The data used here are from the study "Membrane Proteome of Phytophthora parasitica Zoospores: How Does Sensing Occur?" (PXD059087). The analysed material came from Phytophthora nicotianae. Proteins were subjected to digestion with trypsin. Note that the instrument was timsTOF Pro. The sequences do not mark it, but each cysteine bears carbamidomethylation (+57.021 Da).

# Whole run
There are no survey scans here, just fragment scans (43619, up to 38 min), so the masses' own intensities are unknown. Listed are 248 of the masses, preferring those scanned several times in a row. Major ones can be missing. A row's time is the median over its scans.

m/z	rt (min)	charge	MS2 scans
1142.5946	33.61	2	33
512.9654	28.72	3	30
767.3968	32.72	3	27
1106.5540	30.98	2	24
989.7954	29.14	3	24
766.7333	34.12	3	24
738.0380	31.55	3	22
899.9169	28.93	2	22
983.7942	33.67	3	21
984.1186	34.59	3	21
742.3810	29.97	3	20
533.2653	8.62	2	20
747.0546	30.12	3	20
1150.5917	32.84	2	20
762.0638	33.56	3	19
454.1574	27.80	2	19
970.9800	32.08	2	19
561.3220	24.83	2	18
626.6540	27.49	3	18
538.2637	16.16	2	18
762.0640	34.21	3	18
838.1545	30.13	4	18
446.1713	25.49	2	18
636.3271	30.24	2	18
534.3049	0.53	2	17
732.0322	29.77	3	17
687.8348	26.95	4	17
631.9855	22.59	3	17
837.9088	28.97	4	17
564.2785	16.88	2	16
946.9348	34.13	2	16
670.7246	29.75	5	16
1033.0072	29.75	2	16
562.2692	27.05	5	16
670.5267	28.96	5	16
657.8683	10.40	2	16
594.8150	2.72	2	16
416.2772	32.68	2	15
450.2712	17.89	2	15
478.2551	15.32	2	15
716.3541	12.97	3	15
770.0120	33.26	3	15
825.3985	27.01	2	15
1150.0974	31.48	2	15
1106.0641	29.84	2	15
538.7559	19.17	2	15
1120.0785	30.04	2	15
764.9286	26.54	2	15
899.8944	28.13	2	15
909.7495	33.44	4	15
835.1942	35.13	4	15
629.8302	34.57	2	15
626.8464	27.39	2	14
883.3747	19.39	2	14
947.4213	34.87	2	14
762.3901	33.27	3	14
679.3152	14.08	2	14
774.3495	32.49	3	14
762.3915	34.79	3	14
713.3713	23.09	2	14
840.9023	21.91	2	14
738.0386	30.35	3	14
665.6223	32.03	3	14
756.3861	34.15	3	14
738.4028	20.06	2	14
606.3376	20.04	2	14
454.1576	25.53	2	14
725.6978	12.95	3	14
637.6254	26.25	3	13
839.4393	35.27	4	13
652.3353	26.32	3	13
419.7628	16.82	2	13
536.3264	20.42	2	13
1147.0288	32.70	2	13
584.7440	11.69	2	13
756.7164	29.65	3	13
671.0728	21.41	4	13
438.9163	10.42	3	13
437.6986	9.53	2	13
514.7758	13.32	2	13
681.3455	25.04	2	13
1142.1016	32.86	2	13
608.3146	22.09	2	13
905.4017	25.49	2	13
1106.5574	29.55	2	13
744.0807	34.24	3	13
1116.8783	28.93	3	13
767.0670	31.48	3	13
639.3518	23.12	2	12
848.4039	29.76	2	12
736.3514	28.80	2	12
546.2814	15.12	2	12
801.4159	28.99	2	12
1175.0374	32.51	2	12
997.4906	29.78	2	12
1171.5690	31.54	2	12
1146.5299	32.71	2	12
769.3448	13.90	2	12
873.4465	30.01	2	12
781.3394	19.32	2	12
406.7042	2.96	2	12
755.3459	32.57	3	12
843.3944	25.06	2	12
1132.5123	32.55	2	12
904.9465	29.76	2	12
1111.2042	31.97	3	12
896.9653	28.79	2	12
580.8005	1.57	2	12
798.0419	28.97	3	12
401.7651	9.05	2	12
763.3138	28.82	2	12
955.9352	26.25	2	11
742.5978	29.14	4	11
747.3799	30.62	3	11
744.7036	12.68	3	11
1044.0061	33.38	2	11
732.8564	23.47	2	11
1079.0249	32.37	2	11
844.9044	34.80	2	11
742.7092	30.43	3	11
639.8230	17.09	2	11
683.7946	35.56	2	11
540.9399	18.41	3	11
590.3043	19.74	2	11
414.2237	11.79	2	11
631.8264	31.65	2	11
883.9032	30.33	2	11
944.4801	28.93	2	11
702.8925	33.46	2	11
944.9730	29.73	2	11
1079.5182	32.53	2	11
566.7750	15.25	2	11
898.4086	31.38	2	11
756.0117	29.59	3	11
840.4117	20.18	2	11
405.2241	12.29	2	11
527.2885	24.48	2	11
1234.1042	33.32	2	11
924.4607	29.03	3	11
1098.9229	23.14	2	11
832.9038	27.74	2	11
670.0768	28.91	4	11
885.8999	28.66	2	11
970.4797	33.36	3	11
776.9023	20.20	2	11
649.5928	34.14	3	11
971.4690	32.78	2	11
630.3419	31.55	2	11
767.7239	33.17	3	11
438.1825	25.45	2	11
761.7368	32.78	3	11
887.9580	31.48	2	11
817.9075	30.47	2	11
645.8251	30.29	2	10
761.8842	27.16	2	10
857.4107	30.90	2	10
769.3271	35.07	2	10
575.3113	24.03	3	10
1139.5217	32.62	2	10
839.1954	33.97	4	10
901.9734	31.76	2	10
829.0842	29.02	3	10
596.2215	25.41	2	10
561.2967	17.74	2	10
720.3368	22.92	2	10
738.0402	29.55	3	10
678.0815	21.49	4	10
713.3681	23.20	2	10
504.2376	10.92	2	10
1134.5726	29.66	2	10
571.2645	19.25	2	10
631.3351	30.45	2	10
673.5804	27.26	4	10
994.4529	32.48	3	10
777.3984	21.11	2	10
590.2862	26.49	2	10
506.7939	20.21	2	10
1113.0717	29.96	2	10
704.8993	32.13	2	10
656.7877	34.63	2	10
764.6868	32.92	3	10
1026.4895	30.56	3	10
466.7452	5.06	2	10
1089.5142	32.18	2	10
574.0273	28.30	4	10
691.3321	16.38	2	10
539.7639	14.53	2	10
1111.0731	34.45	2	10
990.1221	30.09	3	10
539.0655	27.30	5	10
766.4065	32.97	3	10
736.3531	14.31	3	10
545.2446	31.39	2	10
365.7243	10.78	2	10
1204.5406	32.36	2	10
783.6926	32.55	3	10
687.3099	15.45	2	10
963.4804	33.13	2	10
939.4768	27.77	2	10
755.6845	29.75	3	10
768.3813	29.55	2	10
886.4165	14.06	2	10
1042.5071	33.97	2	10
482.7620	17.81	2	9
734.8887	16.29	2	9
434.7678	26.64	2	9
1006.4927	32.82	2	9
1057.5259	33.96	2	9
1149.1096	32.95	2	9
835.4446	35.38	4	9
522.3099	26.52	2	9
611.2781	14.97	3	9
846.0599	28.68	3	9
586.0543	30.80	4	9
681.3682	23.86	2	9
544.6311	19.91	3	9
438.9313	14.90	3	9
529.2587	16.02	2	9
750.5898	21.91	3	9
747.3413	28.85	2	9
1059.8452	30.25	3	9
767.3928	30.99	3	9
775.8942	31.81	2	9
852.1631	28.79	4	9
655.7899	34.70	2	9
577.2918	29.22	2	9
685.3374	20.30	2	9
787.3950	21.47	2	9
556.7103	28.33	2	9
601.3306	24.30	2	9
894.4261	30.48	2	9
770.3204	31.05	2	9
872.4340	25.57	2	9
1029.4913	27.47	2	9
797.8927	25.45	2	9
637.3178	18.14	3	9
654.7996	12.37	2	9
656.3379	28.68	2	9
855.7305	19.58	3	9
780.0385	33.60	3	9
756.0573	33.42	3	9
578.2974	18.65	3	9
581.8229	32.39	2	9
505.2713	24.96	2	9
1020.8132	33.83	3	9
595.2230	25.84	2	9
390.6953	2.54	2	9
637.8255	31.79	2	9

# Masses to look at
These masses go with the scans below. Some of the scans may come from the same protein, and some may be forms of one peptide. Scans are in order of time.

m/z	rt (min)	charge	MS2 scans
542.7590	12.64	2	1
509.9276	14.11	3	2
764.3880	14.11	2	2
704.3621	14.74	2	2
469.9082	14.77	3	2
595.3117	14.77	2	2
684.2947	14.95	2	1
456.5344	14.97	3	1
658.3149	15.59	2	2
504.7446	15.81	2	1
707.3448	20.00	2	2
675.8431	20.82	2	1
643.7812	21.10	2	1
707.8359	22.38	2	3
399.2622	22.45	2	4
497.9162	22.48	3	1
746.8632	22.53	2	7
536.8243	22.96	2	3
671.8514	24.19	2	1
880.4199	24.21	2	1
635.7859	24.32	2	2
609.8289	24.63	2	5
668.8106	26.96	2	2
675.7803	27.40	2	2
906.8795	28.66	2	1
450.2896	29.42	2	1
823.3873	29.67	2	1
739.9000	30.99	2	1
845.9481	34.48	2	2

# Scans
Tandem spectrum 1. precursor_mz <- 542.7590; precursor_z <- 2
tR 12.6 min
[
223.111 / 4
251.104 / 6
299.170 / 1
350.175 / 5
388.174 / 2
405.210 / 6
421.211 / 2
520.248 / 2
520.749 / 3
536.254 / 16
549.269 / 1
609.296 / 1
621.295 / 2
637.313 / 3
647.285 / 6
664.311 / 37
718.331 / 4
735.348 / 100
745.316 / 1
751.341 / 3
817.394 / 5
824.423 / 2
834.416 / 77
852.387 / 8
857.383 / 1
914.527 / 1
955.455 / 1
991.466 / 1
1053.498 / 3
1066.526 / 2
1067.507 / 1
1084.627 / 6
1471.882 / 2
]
Putative peptide: SYVAQMTER
Confidence: almost certain
Also possible: n/a
Source protein: Uncharacterized protein (AM587_10002008, A0A0W8C025)
Fragment assignments: 735.348 is y6; 834.416 is y7; 664.311 is y5; 536.254 is y4; 251.104 is b2; 405.210 is y3; 647.285 is y5-NH3; 817.394 is y7-NH3; 350.175 is b3; 223.111 is a2; 421.211 is b4; 549.269 is b5; 299.170 is int. VAQ

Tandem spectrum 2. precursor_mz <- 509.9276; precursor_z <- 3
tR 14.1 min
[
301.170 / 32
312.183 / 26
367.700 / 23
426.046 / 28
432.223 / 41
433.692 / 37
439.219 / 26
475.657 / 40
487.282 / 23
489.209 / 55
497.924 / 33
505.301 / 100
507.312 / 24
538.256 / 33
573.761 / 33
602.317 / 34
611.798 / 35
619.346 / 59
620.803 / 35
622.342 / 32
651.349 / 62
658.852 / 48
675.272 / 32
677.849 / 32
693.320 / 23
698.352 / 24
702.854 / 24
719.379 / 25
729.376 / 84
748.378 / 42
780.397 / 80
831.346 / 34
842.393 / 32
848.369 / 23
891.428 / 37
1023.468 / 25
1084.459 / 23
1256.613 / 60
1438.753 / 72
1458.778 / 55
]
Putative peptide: ASIHELEENGTISK
Confidence: highly likely
Also possible: n/a
Source protein: 40S ribosomal protein S25 (AM587_10013375, W2G1X6)
Fragment assignments: 505.301 is y5; 780.397 is b7; 651.349 is b6; 1256.613 is y11; 619.346 is y6; 748.378 is y7; 891.428 is b8-H2O; 602.317 is y6-NH3; 538.256 is b5; 301.170 is y6-H2O++; 439.219 is y8++; 1023.468 is b9; 487.282 is y5-H2O

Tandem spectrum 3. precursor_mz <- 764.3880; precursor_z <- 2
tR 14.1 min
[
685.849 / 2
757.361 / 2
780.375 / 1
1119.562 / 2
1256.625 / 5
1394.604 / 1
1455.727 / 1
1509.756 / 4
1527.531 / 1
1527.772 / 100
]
Putative peptide: ASIHELEENGTISK
Confidence: about even
Also possible: n/a
Source protein: 40S ribosomal protein S25 (AM587_10013375, W2G1X6), if the peptide is right
Fragment assignments: 1527.772 is p; 1256.625 is y11; 1119.562 is y10; 780.375 is b7

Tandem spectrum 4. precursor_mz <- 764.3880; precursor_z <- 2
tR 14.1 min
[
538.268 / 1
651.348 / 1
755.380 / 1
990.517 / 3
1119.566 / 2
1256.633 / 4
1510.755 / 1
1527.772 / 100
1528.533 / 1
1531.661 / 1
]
Same neutral mass as scan 2, at another charge and at about the same time. Recurring here: scan 2's b5, b6 and y11.
Putative peptide: ASIHELEENGTISK
Confidence: highly likely
Also possible: n/a
Source protein: 40S ribosomal protein S25 (AM587_10013375, W2G1X6)
Fragment assignments: 1527.772 is p; 1256.633 is y11; 990.517 is y9; 1119.566 is y10; 755.380 is p-H2O++; 538.268 is b5; 651.348 is b6

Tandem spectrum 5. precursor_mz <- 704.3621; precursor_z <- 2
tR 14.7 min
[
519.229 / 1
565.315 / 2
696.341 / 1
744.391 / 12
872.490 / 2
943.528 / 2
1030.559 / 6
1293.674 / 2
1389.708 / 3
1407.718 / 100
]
Putative peptide: DYVSAKPTELER
Confidence: highly likely
Also possible: n/a
Source protein: Beta-glucosidase (L917_09274, W2L4R6)
Fragment assignments: 1407.718 is p; 744.391 is y6; 1030.559 is y9; 872.490 is y7; 565.315 is y10++; 943.528 is y8

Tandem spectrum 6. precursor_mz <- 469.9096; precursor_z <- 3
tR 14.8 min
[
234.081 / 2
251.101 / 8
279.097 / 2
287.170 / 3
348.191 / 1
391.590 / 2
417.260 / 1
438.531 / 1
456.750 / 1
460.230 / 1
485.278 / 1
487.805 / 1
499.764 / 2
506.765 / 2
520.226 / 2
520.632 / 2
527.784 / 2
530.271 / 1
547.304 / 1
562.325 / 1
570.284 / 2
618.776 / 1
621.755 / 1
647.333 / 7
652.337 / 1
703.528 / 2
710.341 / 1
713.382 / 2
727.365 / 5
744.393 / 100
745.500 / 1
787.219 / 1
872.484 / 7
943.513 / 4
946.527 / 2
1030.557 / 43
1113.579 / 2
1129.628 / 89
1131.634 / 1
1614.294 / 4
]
Same neutral mass as scan 5, in a different charge state and at about the same time. The peaks in common include scan 5's y6, y7, y8 and y9.
Putative peptide: DYVSAKPTELER
Confidence: almost certain
Also possible: n/a
Source protein: Beta-glucosidase (L917_09274, W2L4R6)
Fragment assignments: 744.393 is y6; 1129.628 is y10; 1030.557 is y9; 251.101 is a2; 872.484 is y7; 647.333 is y5; 727.365 is y6-NH3; 943.513 is y8; 287.170 is int. SAK; 279.097 is b2; 506.765 is y9-H2O++

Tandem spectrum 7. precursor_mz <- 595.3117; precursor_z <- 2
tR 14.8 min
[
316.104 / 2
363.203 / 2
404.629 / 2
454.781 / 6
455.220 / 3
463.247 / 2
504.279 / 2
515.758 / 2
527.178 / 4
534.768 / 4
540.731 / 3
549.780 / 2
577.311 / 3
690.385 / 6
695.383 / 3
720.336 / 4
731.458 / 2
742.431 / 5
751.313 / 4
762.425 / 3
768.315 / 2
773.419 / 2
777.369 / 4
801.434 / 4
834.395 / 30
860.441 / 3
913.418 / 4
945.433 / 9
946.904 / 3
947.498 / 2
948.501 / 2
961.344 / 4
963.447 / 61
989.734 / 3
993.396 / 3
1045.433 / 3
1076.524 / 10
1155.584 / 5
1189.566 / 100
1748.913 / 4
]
Putative peptide: ILEGSGEELSR
Confidence: almost certain
Also possible: n/a
Source protein: Transmembrane protein (AM587_10005060, A0A0W8DZ65)
Fragment assignments: 963.447 is y9; 834.395 is y8; 1076.524 is y10; 945.433 is y9-H2O; 777.369 is y7; 504.279 is y4

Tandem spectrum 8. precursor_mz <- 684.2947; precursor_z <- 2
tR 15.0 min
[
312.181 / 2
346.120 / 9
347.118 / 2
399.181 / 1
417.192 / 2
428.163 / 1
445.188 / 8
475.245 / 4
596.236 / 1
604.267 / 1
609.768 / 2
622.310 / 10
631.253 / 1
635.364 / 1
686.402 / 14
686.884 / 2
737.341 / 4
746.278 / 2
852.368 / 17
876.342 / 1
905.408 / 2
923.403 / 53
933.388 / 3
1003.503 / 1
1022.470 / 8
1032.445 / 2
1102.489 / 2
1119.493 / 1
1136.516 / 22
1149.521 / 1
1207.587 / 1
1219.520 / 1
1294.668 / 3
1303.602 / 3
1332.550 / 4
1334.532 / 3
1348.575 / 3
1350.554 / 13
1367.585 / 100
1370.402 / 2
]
Putative peptide: CANVADDFYHR
Confidence: almost certain
Also possible: n/a
Source protein: Beta-glucosidase (L917_09274, W2L4R6)
Fragment assignments: 1367.585 is p; 923.403 is y7; 1136.516 is y9; 852.368 is y6; 622.310 is y4; 346.120 is b3; 1022.470 is y8; 445.188 is b4; 737.341 is y5; 475.245 is y3; 417.192 is a4; 312.181 is y2; 746.278 is b7; 1119.493 is y9-NH3; 428.163 is b4-NH3; 631.253 is b6

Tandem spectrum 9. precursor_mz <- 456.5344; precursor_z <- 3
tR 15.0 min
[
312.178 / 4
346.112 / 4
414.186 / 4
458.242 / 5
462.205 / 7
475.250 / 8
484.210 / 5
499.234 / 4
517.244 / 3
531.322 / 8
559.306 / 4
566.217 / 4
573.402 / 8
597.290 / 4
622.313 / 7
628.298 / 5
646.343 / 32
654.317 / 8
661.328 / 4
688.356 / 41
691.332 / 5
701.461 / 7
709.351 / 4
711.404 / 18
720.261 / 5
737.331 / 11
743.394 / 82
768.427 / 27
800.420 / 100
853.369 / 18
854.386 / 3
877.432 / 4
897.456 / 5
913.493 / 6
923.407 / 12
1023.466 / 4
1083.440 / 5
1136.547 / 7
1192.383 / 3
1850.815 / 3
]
The same neutral mass as scan 8, in a different charge state and at about the same time. Recurring here: that scan's b3, y2, y3, y4, y5 and y7.
Putative peptide: CANVADDFYHR
Confidence: highly likely
Also possible: n/a
Source protein: Beta-glucosidase (L917_09274, W2L4R6)
Fragment assignments: 923.407 is y7; 737.331 is y5; 475.250 is y3; 462.205 is y7++; 622.313 is y4; 346.112 is b3; 312.178 is y2

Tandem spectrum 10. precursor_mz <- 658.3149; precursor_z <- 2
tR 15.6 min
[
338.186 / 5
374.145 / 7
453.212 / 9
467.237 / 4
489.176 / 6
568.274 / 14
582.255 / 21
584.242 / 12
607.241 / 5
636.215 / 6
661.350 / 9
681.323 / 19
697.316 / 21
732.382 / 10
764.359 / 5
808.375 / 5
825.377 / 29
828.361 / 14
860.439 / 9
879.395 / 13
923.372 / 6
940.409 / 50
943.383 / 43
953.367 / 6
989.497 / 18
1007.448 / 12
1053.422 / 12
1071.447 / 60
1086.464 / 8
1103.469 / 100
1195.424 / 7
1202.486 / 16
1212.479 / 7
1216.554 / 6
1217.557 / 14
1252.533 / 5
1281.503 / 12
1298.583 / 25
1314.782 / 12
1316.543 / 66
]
Putative peptide: VLYDQETYER
Confidence: almost certain
Also possible: n/a
Source protein: 40S ribosomal protein S25 (AM587_10013375, W2G1X6)
Fragment assignments: 1103.469 is y8; 940.409 is y7; 825.377 is y6; 697.316 is y5; 568.274 is y4; 923.372 is y7-NH3; 1216.554 is y9
Probable co-eluting peptide: NMQDM[Oxidation]VEDYR, 2+, precursor 658.76. Ions: 338.186 is y2; 453.212 is y3; 489.176 is b4; 582.255 is y4; 636.215 is b5; 681.323 is y5; 828.361 is y6; 943.383 is y7; 1071.447 is y8; 1202.486 is y9

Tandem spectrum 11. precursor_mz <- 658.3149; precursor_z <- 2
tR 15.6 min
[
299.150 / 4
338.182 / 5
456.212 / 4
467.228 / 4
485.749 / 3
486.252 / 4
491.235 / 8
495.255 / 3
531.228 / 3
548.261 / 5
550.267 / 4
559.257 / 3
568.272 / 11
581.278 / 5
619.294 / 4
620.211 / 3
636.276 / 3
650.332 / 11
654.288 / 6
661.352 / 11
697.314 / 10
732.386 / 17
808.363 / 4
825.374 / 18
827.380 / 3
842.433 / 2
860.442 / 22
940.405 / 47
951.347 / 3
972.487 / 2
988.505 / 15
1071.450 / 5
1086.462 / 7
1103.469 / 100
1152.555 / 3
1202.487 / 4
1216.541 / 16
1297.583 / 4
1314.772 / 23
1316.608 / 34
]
The same precursor as scan 10 and at about the same time. Recurring here: that scan's y4, y5, y6, y7, y8 and y9.
Putative peptide: VLYDQETYER
Confidence: almost certain
Also possible: n/a
Source protein: 40S ribosomal protein S25 (AM587_10013375, W2G1X6)
Fragment assignments: 1103.469 is y8; 940.405 is y7; 825.374 is y6; 1216.541 is y9; 568.272 is y4; 697.314 is y5; 550.267 is y4-H2O; 467.228 is y3; 808.363 is y6-NH3

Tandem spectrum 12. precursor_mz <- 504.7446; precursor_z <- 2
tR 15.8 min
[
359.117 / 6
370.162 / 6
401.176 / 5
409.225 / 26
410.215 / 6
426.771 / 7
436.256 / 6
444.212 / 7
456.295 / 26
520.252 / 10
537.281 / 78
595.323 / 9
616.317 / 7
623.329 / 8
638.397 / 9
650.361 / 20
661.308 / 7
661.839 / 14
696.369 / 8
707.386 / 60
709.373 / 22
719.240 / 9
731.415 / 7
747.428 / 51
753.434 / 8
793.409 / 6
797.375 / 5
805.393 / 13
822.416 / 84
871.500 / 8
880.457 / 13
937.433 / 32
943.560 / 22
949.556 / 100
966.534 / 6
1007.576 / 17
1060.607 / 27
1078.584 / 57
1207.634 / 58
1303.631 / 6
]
Putative peptide: ADDGLQSFR
Confidence: almost certain
Also possible: n/a
Source protein: Beta-glucosidase (L917_09274, W2L4R6)
Fragment assignments: 822.416 is y7; 537.281 is y4; 707.386 is y6; 937.433 is y8; 409.225 is y3; 650.361 is y5; 805.393 is y7-NH3; 520.252 is y4-NH3; 359.117 is b4

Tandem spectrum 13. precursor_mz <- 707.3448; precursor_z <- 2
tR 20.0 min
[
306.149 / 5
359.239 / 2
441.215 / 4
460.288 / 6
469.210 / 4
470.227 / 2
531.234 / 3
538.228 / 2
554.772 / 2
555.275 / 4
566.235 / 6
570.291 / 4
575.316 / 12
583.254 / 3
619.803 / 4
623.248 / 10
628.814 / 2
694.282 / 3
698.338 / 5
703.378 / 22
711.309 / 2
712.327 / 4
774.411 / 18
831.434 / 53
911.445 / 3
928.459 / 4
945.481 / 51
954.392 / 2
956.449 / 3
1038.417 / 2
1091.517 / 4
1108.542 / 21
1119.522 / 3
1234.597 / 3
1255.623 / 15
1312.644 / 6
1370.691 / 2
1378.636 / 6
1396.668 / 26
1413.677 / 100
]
Putative peptide: TGFYNGAQDTLAR
Confidence: almost certain
Also possible: n/a
Source protein: Lipase (L915_09898, W2GQR2)
Fragment assignments: 1413.677 is p; 831.434 is y8; 945.481 is y9; 703.378 is y6; 1108.542 is y10; 774.411 is y7; 1255.623 is y11; 575.316 is y5; 623.248 is b6-NH3; 460.288 is y4; 566.235 is b5-NH3; 1312.644 is y12; 698.338 is p-H2O++; 306.149 is b3; 1091.517 is y10-NH3; 441.215 is a4; 928.459 is y9-NH3; 619.803 is y11-NH3++; 469.210 is b4; 583.254 is b5; 694.282 is b7-NH3; 554.772 is y10++; 954.392 is b9; 359.239 is y3; 711.309 is b7; 1038.417 is b10-NH3

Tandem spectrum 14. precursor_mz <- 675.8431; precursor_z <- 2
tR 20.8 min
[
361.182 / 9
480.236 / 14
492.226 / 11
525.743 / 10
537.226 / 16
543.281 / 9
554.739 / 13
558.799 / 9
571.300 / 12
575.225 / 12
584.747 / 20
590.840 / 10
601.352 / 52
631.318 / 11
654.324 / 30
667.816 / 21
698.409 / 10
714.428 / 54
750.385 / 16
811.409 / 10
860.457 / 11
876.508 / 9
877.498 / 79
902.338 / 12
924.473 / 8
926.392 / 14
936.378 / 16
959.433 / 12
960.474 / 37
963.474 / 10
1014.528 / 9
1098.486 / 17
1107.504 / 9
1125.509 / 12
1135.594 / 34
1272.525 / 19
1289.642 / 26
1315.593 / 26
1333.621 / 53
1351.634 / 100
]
Putative peptide: TDQEYLQIANR
Confidence: highly likely
Also possible: n/a
Source protein: PPM-type phosphatase domain-containing protein (L914_20866, W2JZD5)
Fragment assignments: 877.498 is y7; 714.428 is y6; 601.352 is y5; 860.457 is y7-NH3; 558.799 is y9-H2O++

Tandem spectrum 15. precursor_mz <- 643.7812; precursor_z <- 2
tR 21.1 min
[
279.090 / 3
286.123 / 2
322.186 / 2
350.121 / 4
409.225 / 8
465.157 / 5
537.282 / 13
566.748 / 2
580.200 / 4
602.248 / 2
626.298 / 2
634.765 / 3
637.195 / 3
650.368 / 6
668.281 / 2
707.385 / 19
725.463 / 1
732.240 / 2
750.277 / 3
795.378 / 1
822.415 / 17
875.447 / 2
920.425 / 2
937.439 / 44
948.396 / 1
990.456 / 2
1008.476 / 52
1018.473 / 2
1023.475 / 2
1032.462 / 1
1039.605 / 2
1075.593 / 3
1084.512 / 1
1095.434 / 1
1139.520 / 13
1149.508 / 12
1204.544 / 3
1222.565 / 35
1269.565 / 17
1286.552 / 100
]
Against scan 12, this peptide measures about 278.07 Da heavier. The peaks in common include that scan's y3, y4, y5, y6, y7 and y8. Shifted by that mass: scan 12's b4 to 637.195 (b6 here).
Putative peptide: M[Oxidation]MADDGLQSFR
Confidence: highly likely
Also possible: n/a
Source protein: Beta-glucosidase (L917_09274, W2L4R6)
Fragment assignments: 1286.552 is p; 1008.476 is y9; 937.439 is y8; 707.385 is y6; 822.415 is y7; 1139.520 is y10; 537.282 is y4; 409.225 is y3; 650.368 is y5; 350.121 is b3; 634.765 is p-H2O++; 750.277 is b7; 637.195 is b6; 990.456 is y9-H2O; 322.186 is y2; 920.425 is y8-NH3; 286.123 is b3-CH4SO; 1095.434 is b10-NH3

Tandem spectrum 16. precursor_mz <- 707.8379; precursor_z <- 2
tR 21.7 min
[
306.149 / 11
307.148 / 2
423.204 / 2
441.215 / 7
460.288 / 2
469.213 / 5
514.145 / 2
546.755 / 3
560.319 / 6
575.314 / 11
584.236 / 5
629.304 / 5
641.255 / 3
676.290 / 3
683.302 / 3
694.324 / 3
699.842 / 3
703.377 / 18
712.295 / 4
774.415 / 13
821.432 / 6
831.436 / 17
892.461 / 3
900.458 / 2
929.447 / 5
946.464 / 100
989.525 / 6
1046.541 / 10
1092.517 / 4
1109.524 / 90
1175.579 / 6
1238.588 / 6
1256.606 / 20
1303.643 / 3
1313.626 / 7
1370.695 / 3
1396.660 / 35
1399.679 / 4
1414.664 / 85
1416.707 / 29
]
Compared with scan 13, this peptide measures about 0.99 Da heavier. Shared peaks include that scan's b3, b4, y4, y5, y6, y7 and y8. Moved by the same mass: scan 13's b5 to 584.236, b7 to 712.295, y9 to 946.464, y10 to 1109.524, y11 to 1256.606.
Putative peptide: TGFYN[Deamidated]GAQDTLAR
Confidence: almost certain
Also possible: n/a
Source protein: Lipase (L915_09898, W2GQR2)
Fragment assignments: 946.464 is y9; 1109.524 is y10; 1414.664 is p; 1256.606 is y11; 703.377 is y6; 831.436 is y8; 774.415 is y7; 575.314 is y5; 306.149 is b3; 1313.626 is y12; 441.215 is a4; 1238.588 is y11-H2O; 929.447 is y9-NH3; 469.213 is b4; 584.236 is b5; 712.295 is b7; 1092.517 is y10-NH3; 641.255 is b6; 546.755 is y10-NH3++; 460.288 is y4

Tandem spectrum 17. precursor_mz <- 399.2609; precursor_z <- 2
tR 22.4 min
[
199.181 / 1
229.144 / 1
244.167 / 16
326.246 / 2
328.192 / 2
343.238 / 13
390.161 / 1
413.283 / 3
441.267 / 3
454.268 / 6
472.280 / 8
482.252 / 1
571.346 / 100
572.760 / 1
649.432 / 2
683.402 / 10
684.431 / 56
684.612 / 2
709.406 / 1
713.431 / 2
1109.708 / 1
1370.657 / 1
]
Putative peptide: LLVEVPK
Confidence: almost certain
Also possible: n/a
Source protein: 40S ribosomal protein S25 (AM587_10013375, W2G1X6)
Fragment assignments: 571.346 is y5; 684.431 is y6; 244.167 is y2; 343.238 is y3; 472.280 is y4; 454.268 is y4-H2O; 326.246 is b3; 199.181 is a2

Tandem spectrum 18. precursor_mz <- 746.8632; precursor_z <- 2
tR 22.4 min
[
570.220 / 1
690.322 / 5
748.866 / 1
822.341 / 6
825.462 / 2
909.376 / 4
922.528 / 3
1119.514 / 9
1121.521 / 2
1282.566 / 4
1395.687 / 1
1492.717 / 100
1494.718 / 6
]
Putative peptide: YGSFDPPAYPIHK as its M+1 isotope
Confidence: about even
Also possible: n/a
Source protein: Lipase (L915_09898, W2GQR2), if the peptide is right
Fragment assignments: 922.528 is y8; 825.462 is y7; 570.220 is b5

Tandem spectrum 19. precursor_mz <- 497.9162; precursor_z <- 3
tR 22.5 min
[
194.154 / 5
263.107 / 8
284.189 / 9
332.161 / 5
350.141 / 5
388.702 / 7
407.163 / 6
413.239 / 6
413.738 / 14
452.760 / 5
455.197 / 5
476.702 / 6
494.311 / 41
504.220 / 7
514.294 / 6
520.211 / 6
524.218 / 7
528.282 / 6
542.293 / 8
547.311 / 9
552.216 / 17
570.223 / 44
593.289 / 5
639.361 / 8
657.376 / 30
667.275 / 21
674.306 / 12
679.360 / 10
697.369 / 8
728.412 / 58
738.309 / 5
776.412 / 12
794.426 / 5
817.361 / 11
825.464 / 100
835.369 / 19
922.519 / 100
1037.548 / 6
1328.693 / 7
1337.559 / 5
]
Putative peptide: YGSFDPPAYPIHK
Confidence: almost certain
Also possible: n/a
Source protein: Lipase (L915_09898, W2GQR2)
Fragment assignments: 825.464 is y7; 922.519 is y8; 728.412 is y6; 570.223 is b5; 494.311 is y4; 657.376 is y5; 667.275 is b6; 835.369 is b8; 552.216 is b5-H2O; 817.361 is b8-H2O; 679.360 is int. PAYPIH; 1037.548 is y9; 413.239 is y7++; 332.161 is int. PAY; 455.197 is b4

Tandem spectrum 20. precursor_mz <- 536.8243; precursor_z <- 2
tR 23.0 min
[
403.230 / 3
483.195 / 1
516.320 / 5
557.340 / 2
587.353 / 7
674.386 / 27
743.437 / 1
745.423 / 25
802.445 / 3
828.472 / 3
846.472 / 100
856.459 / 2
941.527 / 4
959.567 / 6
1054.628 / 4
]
Putative peptide: LITASAIVER
Confidence: almost certain
Also possible: n/a
Source protein: 40S ribosomal protein S25 (AM587_10013375, W2G1X6)
Fragment assignments: 846.472 is y8; 674.386 is y6; 745.423 is y7; 587.353 is y5; 959.567 is y9; 516.320 is y4; 403.230 is y3; 828.472 is y8-H2O; 557.340 is b6

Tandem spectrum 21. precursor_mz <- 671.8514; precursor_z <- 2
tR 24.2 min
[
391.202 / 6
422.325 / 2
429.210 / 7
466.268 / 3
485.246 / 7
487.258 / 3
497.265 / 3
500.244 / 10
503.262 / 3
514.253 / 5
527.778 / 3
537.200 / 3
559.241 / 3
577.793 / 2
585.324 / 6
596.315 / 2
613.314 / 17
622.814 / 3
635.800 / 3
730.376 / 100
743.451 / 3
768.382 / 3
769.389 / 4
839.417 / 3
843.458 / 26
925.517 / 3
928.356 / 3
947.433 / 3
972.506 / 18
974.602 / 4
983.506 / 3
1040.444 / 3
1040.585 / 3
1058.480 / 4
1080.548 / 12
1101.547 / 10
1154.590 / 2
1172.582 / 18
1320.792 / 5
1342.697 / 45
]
Putative peptide: VAAEELPELSER
Confidence: almost certain
Also possible: n/a
Source protein: Grx4 family monothiol glutaredoxin (L917_13104, W2KRP6)
Fragment assignments: 730.376 is y6; 1342.697 is p; 843.458 is y7; 972.506 is y8; 1172.582 is y10; 613.314 is b6; 1101.547 is y9; 585.324 is a6; 487.258 is y4-NH3; 839.417 is b8; 577.793 is y10-H2O++

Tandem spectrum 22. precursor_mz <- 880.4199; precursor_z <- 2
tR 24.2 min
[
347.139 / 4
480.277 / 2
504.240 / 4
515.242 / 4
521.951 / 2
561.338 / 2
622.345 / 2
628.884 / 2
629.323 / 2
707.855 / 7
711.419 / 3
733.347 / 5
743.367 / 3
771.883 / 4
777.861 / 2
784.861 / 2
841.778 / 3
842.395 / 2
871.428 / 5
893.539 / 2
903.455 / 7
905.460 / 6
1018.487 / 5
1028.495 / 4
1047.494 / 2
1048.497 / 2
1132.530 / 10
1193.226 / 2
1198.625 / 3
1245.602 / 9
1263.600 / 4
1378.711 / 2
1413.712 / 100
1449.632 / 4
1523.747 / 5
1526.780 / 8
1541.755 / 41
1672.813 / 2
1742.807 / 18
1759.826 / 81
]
Putative peptide: SMQPALNDGLTQDDVR
Confidence: almost certain
Also possible: n/a
Source protein: CASP protein (AM587_10009595, A0A0W8CRY5)
Fragment assignments: 1413.712 is y13; 1759.826 is p; 1541.755 is y14; 1132.530 is y10; 1245.602 is y11; 903.455 is y8; 871.428 is p-H2O++; 733.347 is y6; 1018.487 is y9; 1523.747 is y14-H2O; 347.139 is b3; 504.240 is y4; 1672.813 is y15

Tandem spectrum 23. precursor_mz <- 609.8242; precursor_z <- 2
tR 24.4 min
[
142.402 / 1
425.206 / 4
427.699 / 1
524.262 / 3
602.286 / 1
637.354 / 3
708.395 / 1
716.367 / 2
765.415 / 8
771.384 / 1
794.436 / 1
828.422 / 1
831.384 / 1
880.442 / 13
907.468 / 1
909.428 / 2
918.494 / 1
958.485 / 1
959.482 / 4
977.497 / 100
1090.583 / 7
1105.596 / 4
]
Putative peptide: AGLPDGAIVYDK
Confidence: almost certain
Also possible: n/a
Source protein: Lipase (L915_09898, W2GQR2)
Fragment assignments: 977.497 is y9; 880.442 is y8; 765.415 is y7; 1090.583 is y10; 425.206 is y3; 959.482 is y9-H2O; 637.354 is y5; 524.262 is y4; 794.436 is b9; 708.395 is y6

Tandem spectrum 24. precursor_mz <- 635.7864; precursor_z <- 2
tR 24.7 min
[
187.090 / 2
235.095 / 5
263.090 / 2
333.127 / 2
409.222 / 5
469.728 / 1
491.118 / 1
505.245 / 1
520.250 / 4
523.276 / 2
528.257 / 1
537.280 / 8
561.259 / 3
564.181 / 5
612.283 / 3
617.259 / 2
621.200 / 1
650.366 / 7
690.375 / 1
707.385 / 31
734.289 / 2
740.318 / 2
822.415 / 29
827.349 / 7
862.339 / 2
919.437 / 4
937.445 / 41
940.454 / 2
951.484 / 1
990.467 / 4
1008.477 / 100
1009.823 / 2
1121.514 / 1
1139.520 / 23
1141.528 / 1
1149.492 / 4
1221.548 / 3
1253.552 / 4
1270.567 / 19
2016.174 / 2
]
Against scan 15, this peptide measures about 15.99 Da lighter. The peaks in common include scan 15's y3, y4, y5, y6, y7, y8, y9 and y10. Moved by the same mass: scan 15's b6 to 621.200, b7 to 734.289.
Putative peptide: MMADDGLQSFR
Confidence: almost certain
Also possible: n/a
Source protein: Beta-glucosidase (L917_09274, W2L4R6)
Fragment assignments: 1008.477 is y9; 937.445 is y8; 707.385 is y6; 822.415 is y7; 1139.520 is y10; 1270.567 is p; 537.280 is y4; 650.366 is y5; 235.095 is a2; 564.181 is b5; 409.222 is y3; 919.437 is y8-H2O; 990.467 is y9-H2O; 520.250 is y4-NH3; 561.259 is y10-H2O++; 263.090 is b2; 734.289 is b7; 862.339 is b8; 1121.514 is y10-H2O; 621.200 is b6

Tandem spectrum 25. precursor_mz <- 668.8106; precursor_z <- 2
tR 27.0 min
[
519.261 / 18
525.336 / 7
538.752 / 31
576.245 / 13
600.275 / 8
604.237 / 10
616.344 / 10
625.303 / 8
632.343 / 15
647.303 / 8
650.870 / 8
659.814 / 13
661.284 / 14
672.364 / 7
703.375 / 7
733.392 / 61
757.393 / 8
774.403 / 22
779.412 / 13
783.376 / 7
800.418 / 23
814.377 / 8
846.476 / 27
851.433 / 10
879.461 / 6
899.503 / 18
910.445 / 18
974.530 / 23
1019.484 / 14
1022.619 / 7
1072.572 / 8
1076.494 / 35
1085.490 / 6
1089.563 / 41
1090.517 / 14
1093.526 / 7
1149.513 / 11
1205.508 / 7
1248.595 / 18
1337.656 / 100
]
Putative peptide: SCDQLTLGWEK
Confidence: almost certain
Also possible: n/a
Source protein: Beta-glucosidase (L917_09274, W2L4R6)
Fragment assignments: 733.392 is y6; 1089.563 is y9; 846.476 is y7; 974.530 is y8; 519.261 is y4; 632.343 is y5; 659.814 is p-H2O++; 576.245 is a5; 604.237 is b5; 625.303 is y10++

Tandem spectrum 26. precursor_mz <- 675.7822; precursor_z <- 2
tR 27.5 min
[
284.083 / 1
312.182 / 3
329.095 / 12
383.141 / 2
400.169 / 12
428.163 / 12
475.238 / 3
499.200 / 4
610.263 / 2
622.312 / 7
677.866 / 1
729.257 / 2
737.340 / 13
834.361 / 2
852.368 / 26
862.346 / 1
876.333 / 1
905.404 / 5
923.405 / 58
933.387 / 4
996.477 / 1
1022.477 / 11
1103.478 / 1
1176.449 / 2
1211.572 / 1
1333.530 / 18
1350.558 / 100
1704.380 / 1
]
Against scan 8, the neutral mass is about 17.03 Da lighter. Shared peaks include scan 8's y2, y4, y5, y6, y7 and y8. Moved by the same mass: that scan's b3 to 329.095, b4 to 428.163, b7 to 729.257.
Putative peptide: CAN[Ammonia-loss]VADDFYHR
Confidence: more likely than not
Also possible: n/a
Source protein: Beta-glucosidase (L917_09274, W2L4R6), if the peptide is right
Fragment assignments: 1350.558 is p; 923.405 is y7; 852.368 is y6; 737.340 is y5; 428.163 is b4; 329.095 is b3; 400.169 is a4; 1022.477 is y8; 622.312 is y4; 905.404 is y7-H2O; 499.200 is b5; 312.182 is y2; 1176.449 is b10; 729.257 is b7; 834.361 is y6-H2O; 876.333 is b8

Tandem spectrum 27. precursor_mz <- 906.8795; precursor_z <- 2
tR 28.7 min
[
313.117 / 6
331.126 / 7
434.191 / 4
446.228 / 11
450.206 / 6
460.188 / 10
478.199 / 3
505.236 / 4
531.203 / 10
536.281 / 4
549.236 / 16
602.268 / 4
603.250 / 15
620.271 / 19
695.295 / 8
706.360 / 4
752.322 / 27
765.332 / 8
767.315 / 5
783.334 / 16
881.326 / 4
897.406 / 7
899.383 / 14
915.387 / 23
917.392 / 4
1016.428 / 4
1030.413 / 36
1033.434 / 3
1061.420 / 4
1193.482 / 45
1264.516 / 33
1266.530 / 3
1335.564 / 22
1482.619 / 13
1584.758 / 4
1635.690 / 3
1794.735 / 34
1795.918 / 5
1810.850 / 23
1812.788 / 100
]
Putative peptide: DNTFAAYDYGCSCLR
Confidence: almost certain
Also possible: n/a
Source protein: Lipase (L915_09898, W2GQR2)
Fragment assignments: 1193.482 is y9; 1030.413 is y8; 1264.516 is y10; 752.322 is y6; 915.387 is y7; 1335.564 is y11; 620.271 is b6; 549.236 is b5; 783.334 is b7; 603.250 is b6-NH3; 1482.619 is y12; 460.188 is b4-H2O; 695.295 is y5; 765.332 is b7-H2O; 331.126 is b3; 313.117 is b3-H2O; 602.268 is b6-H2O; 881.326 is b8-NH3; 1061.420 is b9; 478.199 is b4; 1033.434 is a9

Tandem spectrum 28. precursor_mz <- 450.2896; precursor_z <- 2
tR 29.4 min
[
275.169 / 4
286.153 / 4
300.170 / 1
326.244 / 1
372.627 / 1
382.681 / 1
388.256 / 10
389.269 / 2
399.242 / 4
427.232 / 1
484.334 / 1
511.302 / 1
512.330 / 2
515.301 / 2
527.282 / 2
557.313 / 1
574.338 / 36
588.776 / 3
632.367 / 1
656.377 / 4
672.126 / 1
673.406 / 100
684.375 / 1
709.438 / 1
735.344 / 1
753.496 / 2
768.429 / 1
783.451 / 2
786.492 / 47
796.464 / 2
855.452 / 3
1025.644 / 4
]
Putative peptide: LLVWIQK
Confidence: almost certain
Also possible: n/a
Source protein: beta-glucosidase (L915_20382, W2FPC6)
Fragment assignments: 673.406 is y5; 786.492 is y6; 574.338 is y4; 388.256 is y3; 275.169 is y2; 656.377 is y5-NH3; 399.242 is int. LVW; 512.330 is b4; 484.334 is a4; 557.313 is y4-NH3; 326.244 is b3; 300.170 is int. WI

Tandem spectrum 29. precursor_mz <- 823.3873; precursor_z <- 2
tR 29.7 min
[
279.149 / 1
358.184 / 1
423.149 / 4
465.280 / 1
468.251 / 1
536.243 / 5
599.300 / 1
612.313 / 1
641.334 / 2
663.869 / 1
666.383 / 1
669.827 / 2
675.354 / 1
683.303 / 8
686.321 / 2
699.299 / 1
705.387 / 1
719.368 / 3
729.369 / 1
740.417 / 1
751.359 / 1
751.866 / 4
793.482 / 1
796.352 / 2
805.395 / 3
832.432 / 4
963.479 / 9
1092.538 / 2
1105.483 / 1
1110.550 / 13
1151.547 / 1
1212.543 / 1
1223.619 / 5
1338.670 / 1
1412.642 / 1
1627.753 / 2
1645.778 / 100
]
Putative peptide: GSYDLFMINHYASK
Confidence: almost certain
Also possible: n/a
Source protein: Beta-glucosidase (L917_09274, W2L4R6)
Fragment assignments: 1645.778 is p; 1110.550 is y9; 963.479 is y8; 683.303 is b6; 1223.619 is y10; 536.243 is b5; 832.432 is y7; 423.149 is b4; 1092.538 is y9-H2O; 669.827 is y11++; 1412.642 is b12; 612.313 is y10++; 468.251 is y4; 1338.670 is y11; 751.359 is y12++

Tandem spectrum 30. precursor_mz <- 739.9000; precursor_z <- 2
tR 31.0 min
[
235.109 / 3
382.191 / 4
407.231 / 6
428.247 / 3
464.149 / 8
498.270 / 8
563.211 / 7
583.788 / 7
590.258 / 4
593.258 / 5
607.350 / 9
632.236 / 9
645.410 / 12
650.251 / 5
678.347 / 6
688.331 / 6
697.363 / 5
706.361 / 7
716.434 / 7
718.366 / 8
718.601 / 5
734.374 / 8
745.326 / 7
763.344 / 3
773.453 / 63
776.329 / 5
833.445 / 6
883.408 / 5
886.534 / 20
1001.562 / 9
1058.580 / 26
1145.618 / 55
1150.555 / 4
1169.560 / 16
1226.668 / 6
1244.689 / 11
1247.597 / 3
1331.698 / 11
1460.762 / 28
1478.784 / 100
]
Putative peptide: FSVSGDLGAGNITLK
Confidence: almost certain
Also possible: n/a
Source protein: DNA sliding clamp PCNA (AM587_10012747, A0A0W8CK68)
Fragment assignments: 1478.784 is p; 773.453 is y8; 1145.618 is y12; 1058.580 is y11; 886.534 is y9; 1331.698 is y14; 1244.689 is y13; 1001.562 is y10; 716.434 is y7; 688.331 is b7-H2O; 1226.668 is y13-H2O; 593.258 is b6; 235.109 is b2

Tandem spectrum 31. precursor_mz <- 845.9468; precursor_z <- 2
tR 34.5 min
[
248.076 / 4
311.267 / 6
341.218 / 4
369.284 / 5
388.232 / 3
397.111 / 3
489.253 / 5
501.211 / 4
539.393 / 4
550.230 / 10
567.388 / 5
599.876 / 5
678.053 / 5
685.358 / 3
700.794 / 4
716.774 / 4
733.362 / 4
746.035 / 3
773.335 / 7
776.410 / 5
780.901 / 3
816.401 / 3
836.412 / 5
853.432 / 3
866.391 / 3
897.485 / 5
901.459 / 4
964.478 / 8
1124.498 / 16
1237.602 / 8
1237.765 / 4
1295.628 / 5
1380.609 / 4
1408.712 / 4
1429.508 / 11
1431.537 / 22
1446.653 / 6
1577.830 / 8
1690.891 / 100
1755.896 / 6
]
Putative peptide: ILGIGLCSTLICENK
Confidence: highly likely
Also possible: n/a
Source protein: Lipase (L915_09898, W2GQR2)
Fragment assignments: 1690.891 is p; 1124.498 is y9; 550.230 is y4; 1237.602 is y10; 1577.830 is y14; 964.478 is y8; 567.388 is b6; 776.410 is y6; 897.485 is b9-H2O; 341.218 is int. LGIG; 539.393 is a6; 780.901 is y14-NH3++

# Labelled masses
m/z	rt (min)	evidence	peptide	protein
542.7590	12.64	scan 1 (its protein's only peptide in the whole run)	SYVAQMTER	Uncharacterized protein (A0A0W8C025) (rests on one peptide)
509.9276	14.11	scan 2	ASIHELEENGTISK	40S ribosomal protein S25 (W2G1X6)
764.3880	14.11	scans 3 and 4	ASIHELEENGTISK	40S ribosomal protein S25 (W2G1X6)
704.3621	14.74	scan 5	DYVSAKPTELER	Beta-glucosidase (W2L4R6)
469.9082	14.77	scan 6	DYVSAKPTELER	Beta-glucosidase (W2L4R6)
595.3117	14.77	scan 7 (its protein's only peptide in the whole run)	ILEGSGEELSR	Transmembrane protein (A0A0W8DZ65) (rests on one peptide)
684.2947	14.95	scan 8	CANVADDFYHR	Beta-glucosidase (W2L4R6)
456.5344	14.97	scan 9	CANVADDFYHR	Beta-glucosidase (W2L4R6)
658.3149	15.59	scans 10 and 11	VLYDQETYER	40S ribosomal protein S25 (W2G1X6)
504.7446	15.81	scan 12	ADDGLQSFR	Beta-glucosidase (W2L4R6)
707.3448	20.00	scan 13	TGFYNGAQDTLAR	Lipase (W2GQR2)
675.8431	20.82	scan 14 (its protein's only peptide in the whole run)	TDQEYLQIANR	PPM-type phosphatase domain-containing protein (W2JZD5) (rests on one peptide)
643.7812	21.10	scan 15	M[Oxidation]MADDGLQSFR	Beta-glucosidase (W2L4R6)
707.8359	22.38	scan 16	TGFYN[Deamidated]GAQDTLAR	Lipase (W2GQR2)
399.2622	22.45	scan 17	LLVEVPK	40S ribosomal protein S25 (W2G1X6)
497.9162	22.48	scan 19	YGSFDPPAYPIHK	Lipase (W2GQR2)
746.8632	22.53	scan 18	YGSFDPPAYPIHK as its M+1 isotope (uncertain)	Lipase (W2GQR2), if the peptide is right
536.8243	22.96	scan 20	LITASAIVER	40S ribosomal protein S25 (W2G1X6)
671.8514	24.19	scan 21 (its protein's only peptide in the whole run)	VAAEELPELSER	Grx4 family monothiol glutaredoxin (W2KRP6) (rests on one peptide)
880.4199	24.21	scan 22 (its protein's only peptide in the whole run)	SMQPALNDGLTQDDVR	CASP protein (A0A0W8CRY5) (rests on one peptide)
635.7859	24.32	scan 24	MMADDGLQSFR	Beta-glucosidase (W2L4R6)
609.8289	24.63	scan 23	AGLPDGAIVYDK	Lipase (W2GQR2)
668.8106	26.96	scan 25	SCDQLTLGWEK	Beta-glucosidase (W2L4R6)
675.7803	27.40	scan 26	CAN[Ammonia-loss]VADDFYHR (uncertain)	Beta-glucosidase (W2L4R6), if the peptide is right
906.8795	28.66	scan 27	DNTFAAYDYGCSCLR	Lipase (W2GQR2)
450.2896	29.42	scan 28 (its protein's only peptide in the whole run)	LLVWIQK	beta-glucosidase (W2FPC6) (rests on one peptide)
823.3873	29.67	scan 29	GSYDLFMINHYASK	Beta-glucosidase (W2L4R6)
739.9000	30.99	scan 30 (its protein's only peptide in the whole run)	FSVSGDLGAGNITLK	DNA sliding clamp PCNA (A0A0W8CK68) (rests on one peptide)
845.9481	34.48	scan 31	ILGIGLCSTLICENK	Lipase (W2GQR2)

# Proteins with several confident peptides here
- Scans 2, 4, 10, 11, 17 and 20: 4 peptides of 40S ribosomal protein S25 (AM587_10013375, W2G1X6). These scans cover residues 42-58, 61-70 and 80-93 of its 111 residues. Scan 3 may belong here too.
- Scans 5, 6, 8, 9, 12, 15, 24, 25 and 29: 6 peptides of Beta-glucosidase (L917_09274, W2L4R6). These scans cover residues 97-107, 114-124, 346-359, 372-382 and 511-522 of its 601 residues. Scan 26 may belong here too.
- Scans 13, 16, 19, 23, 27 and 31: 5 peptides of Lipase (L915_09898, W2GQR2). These scans cover residues 304-333, 336-348, 354-366 and 375-386 of its 421 residues. Scan 18 may belong here too.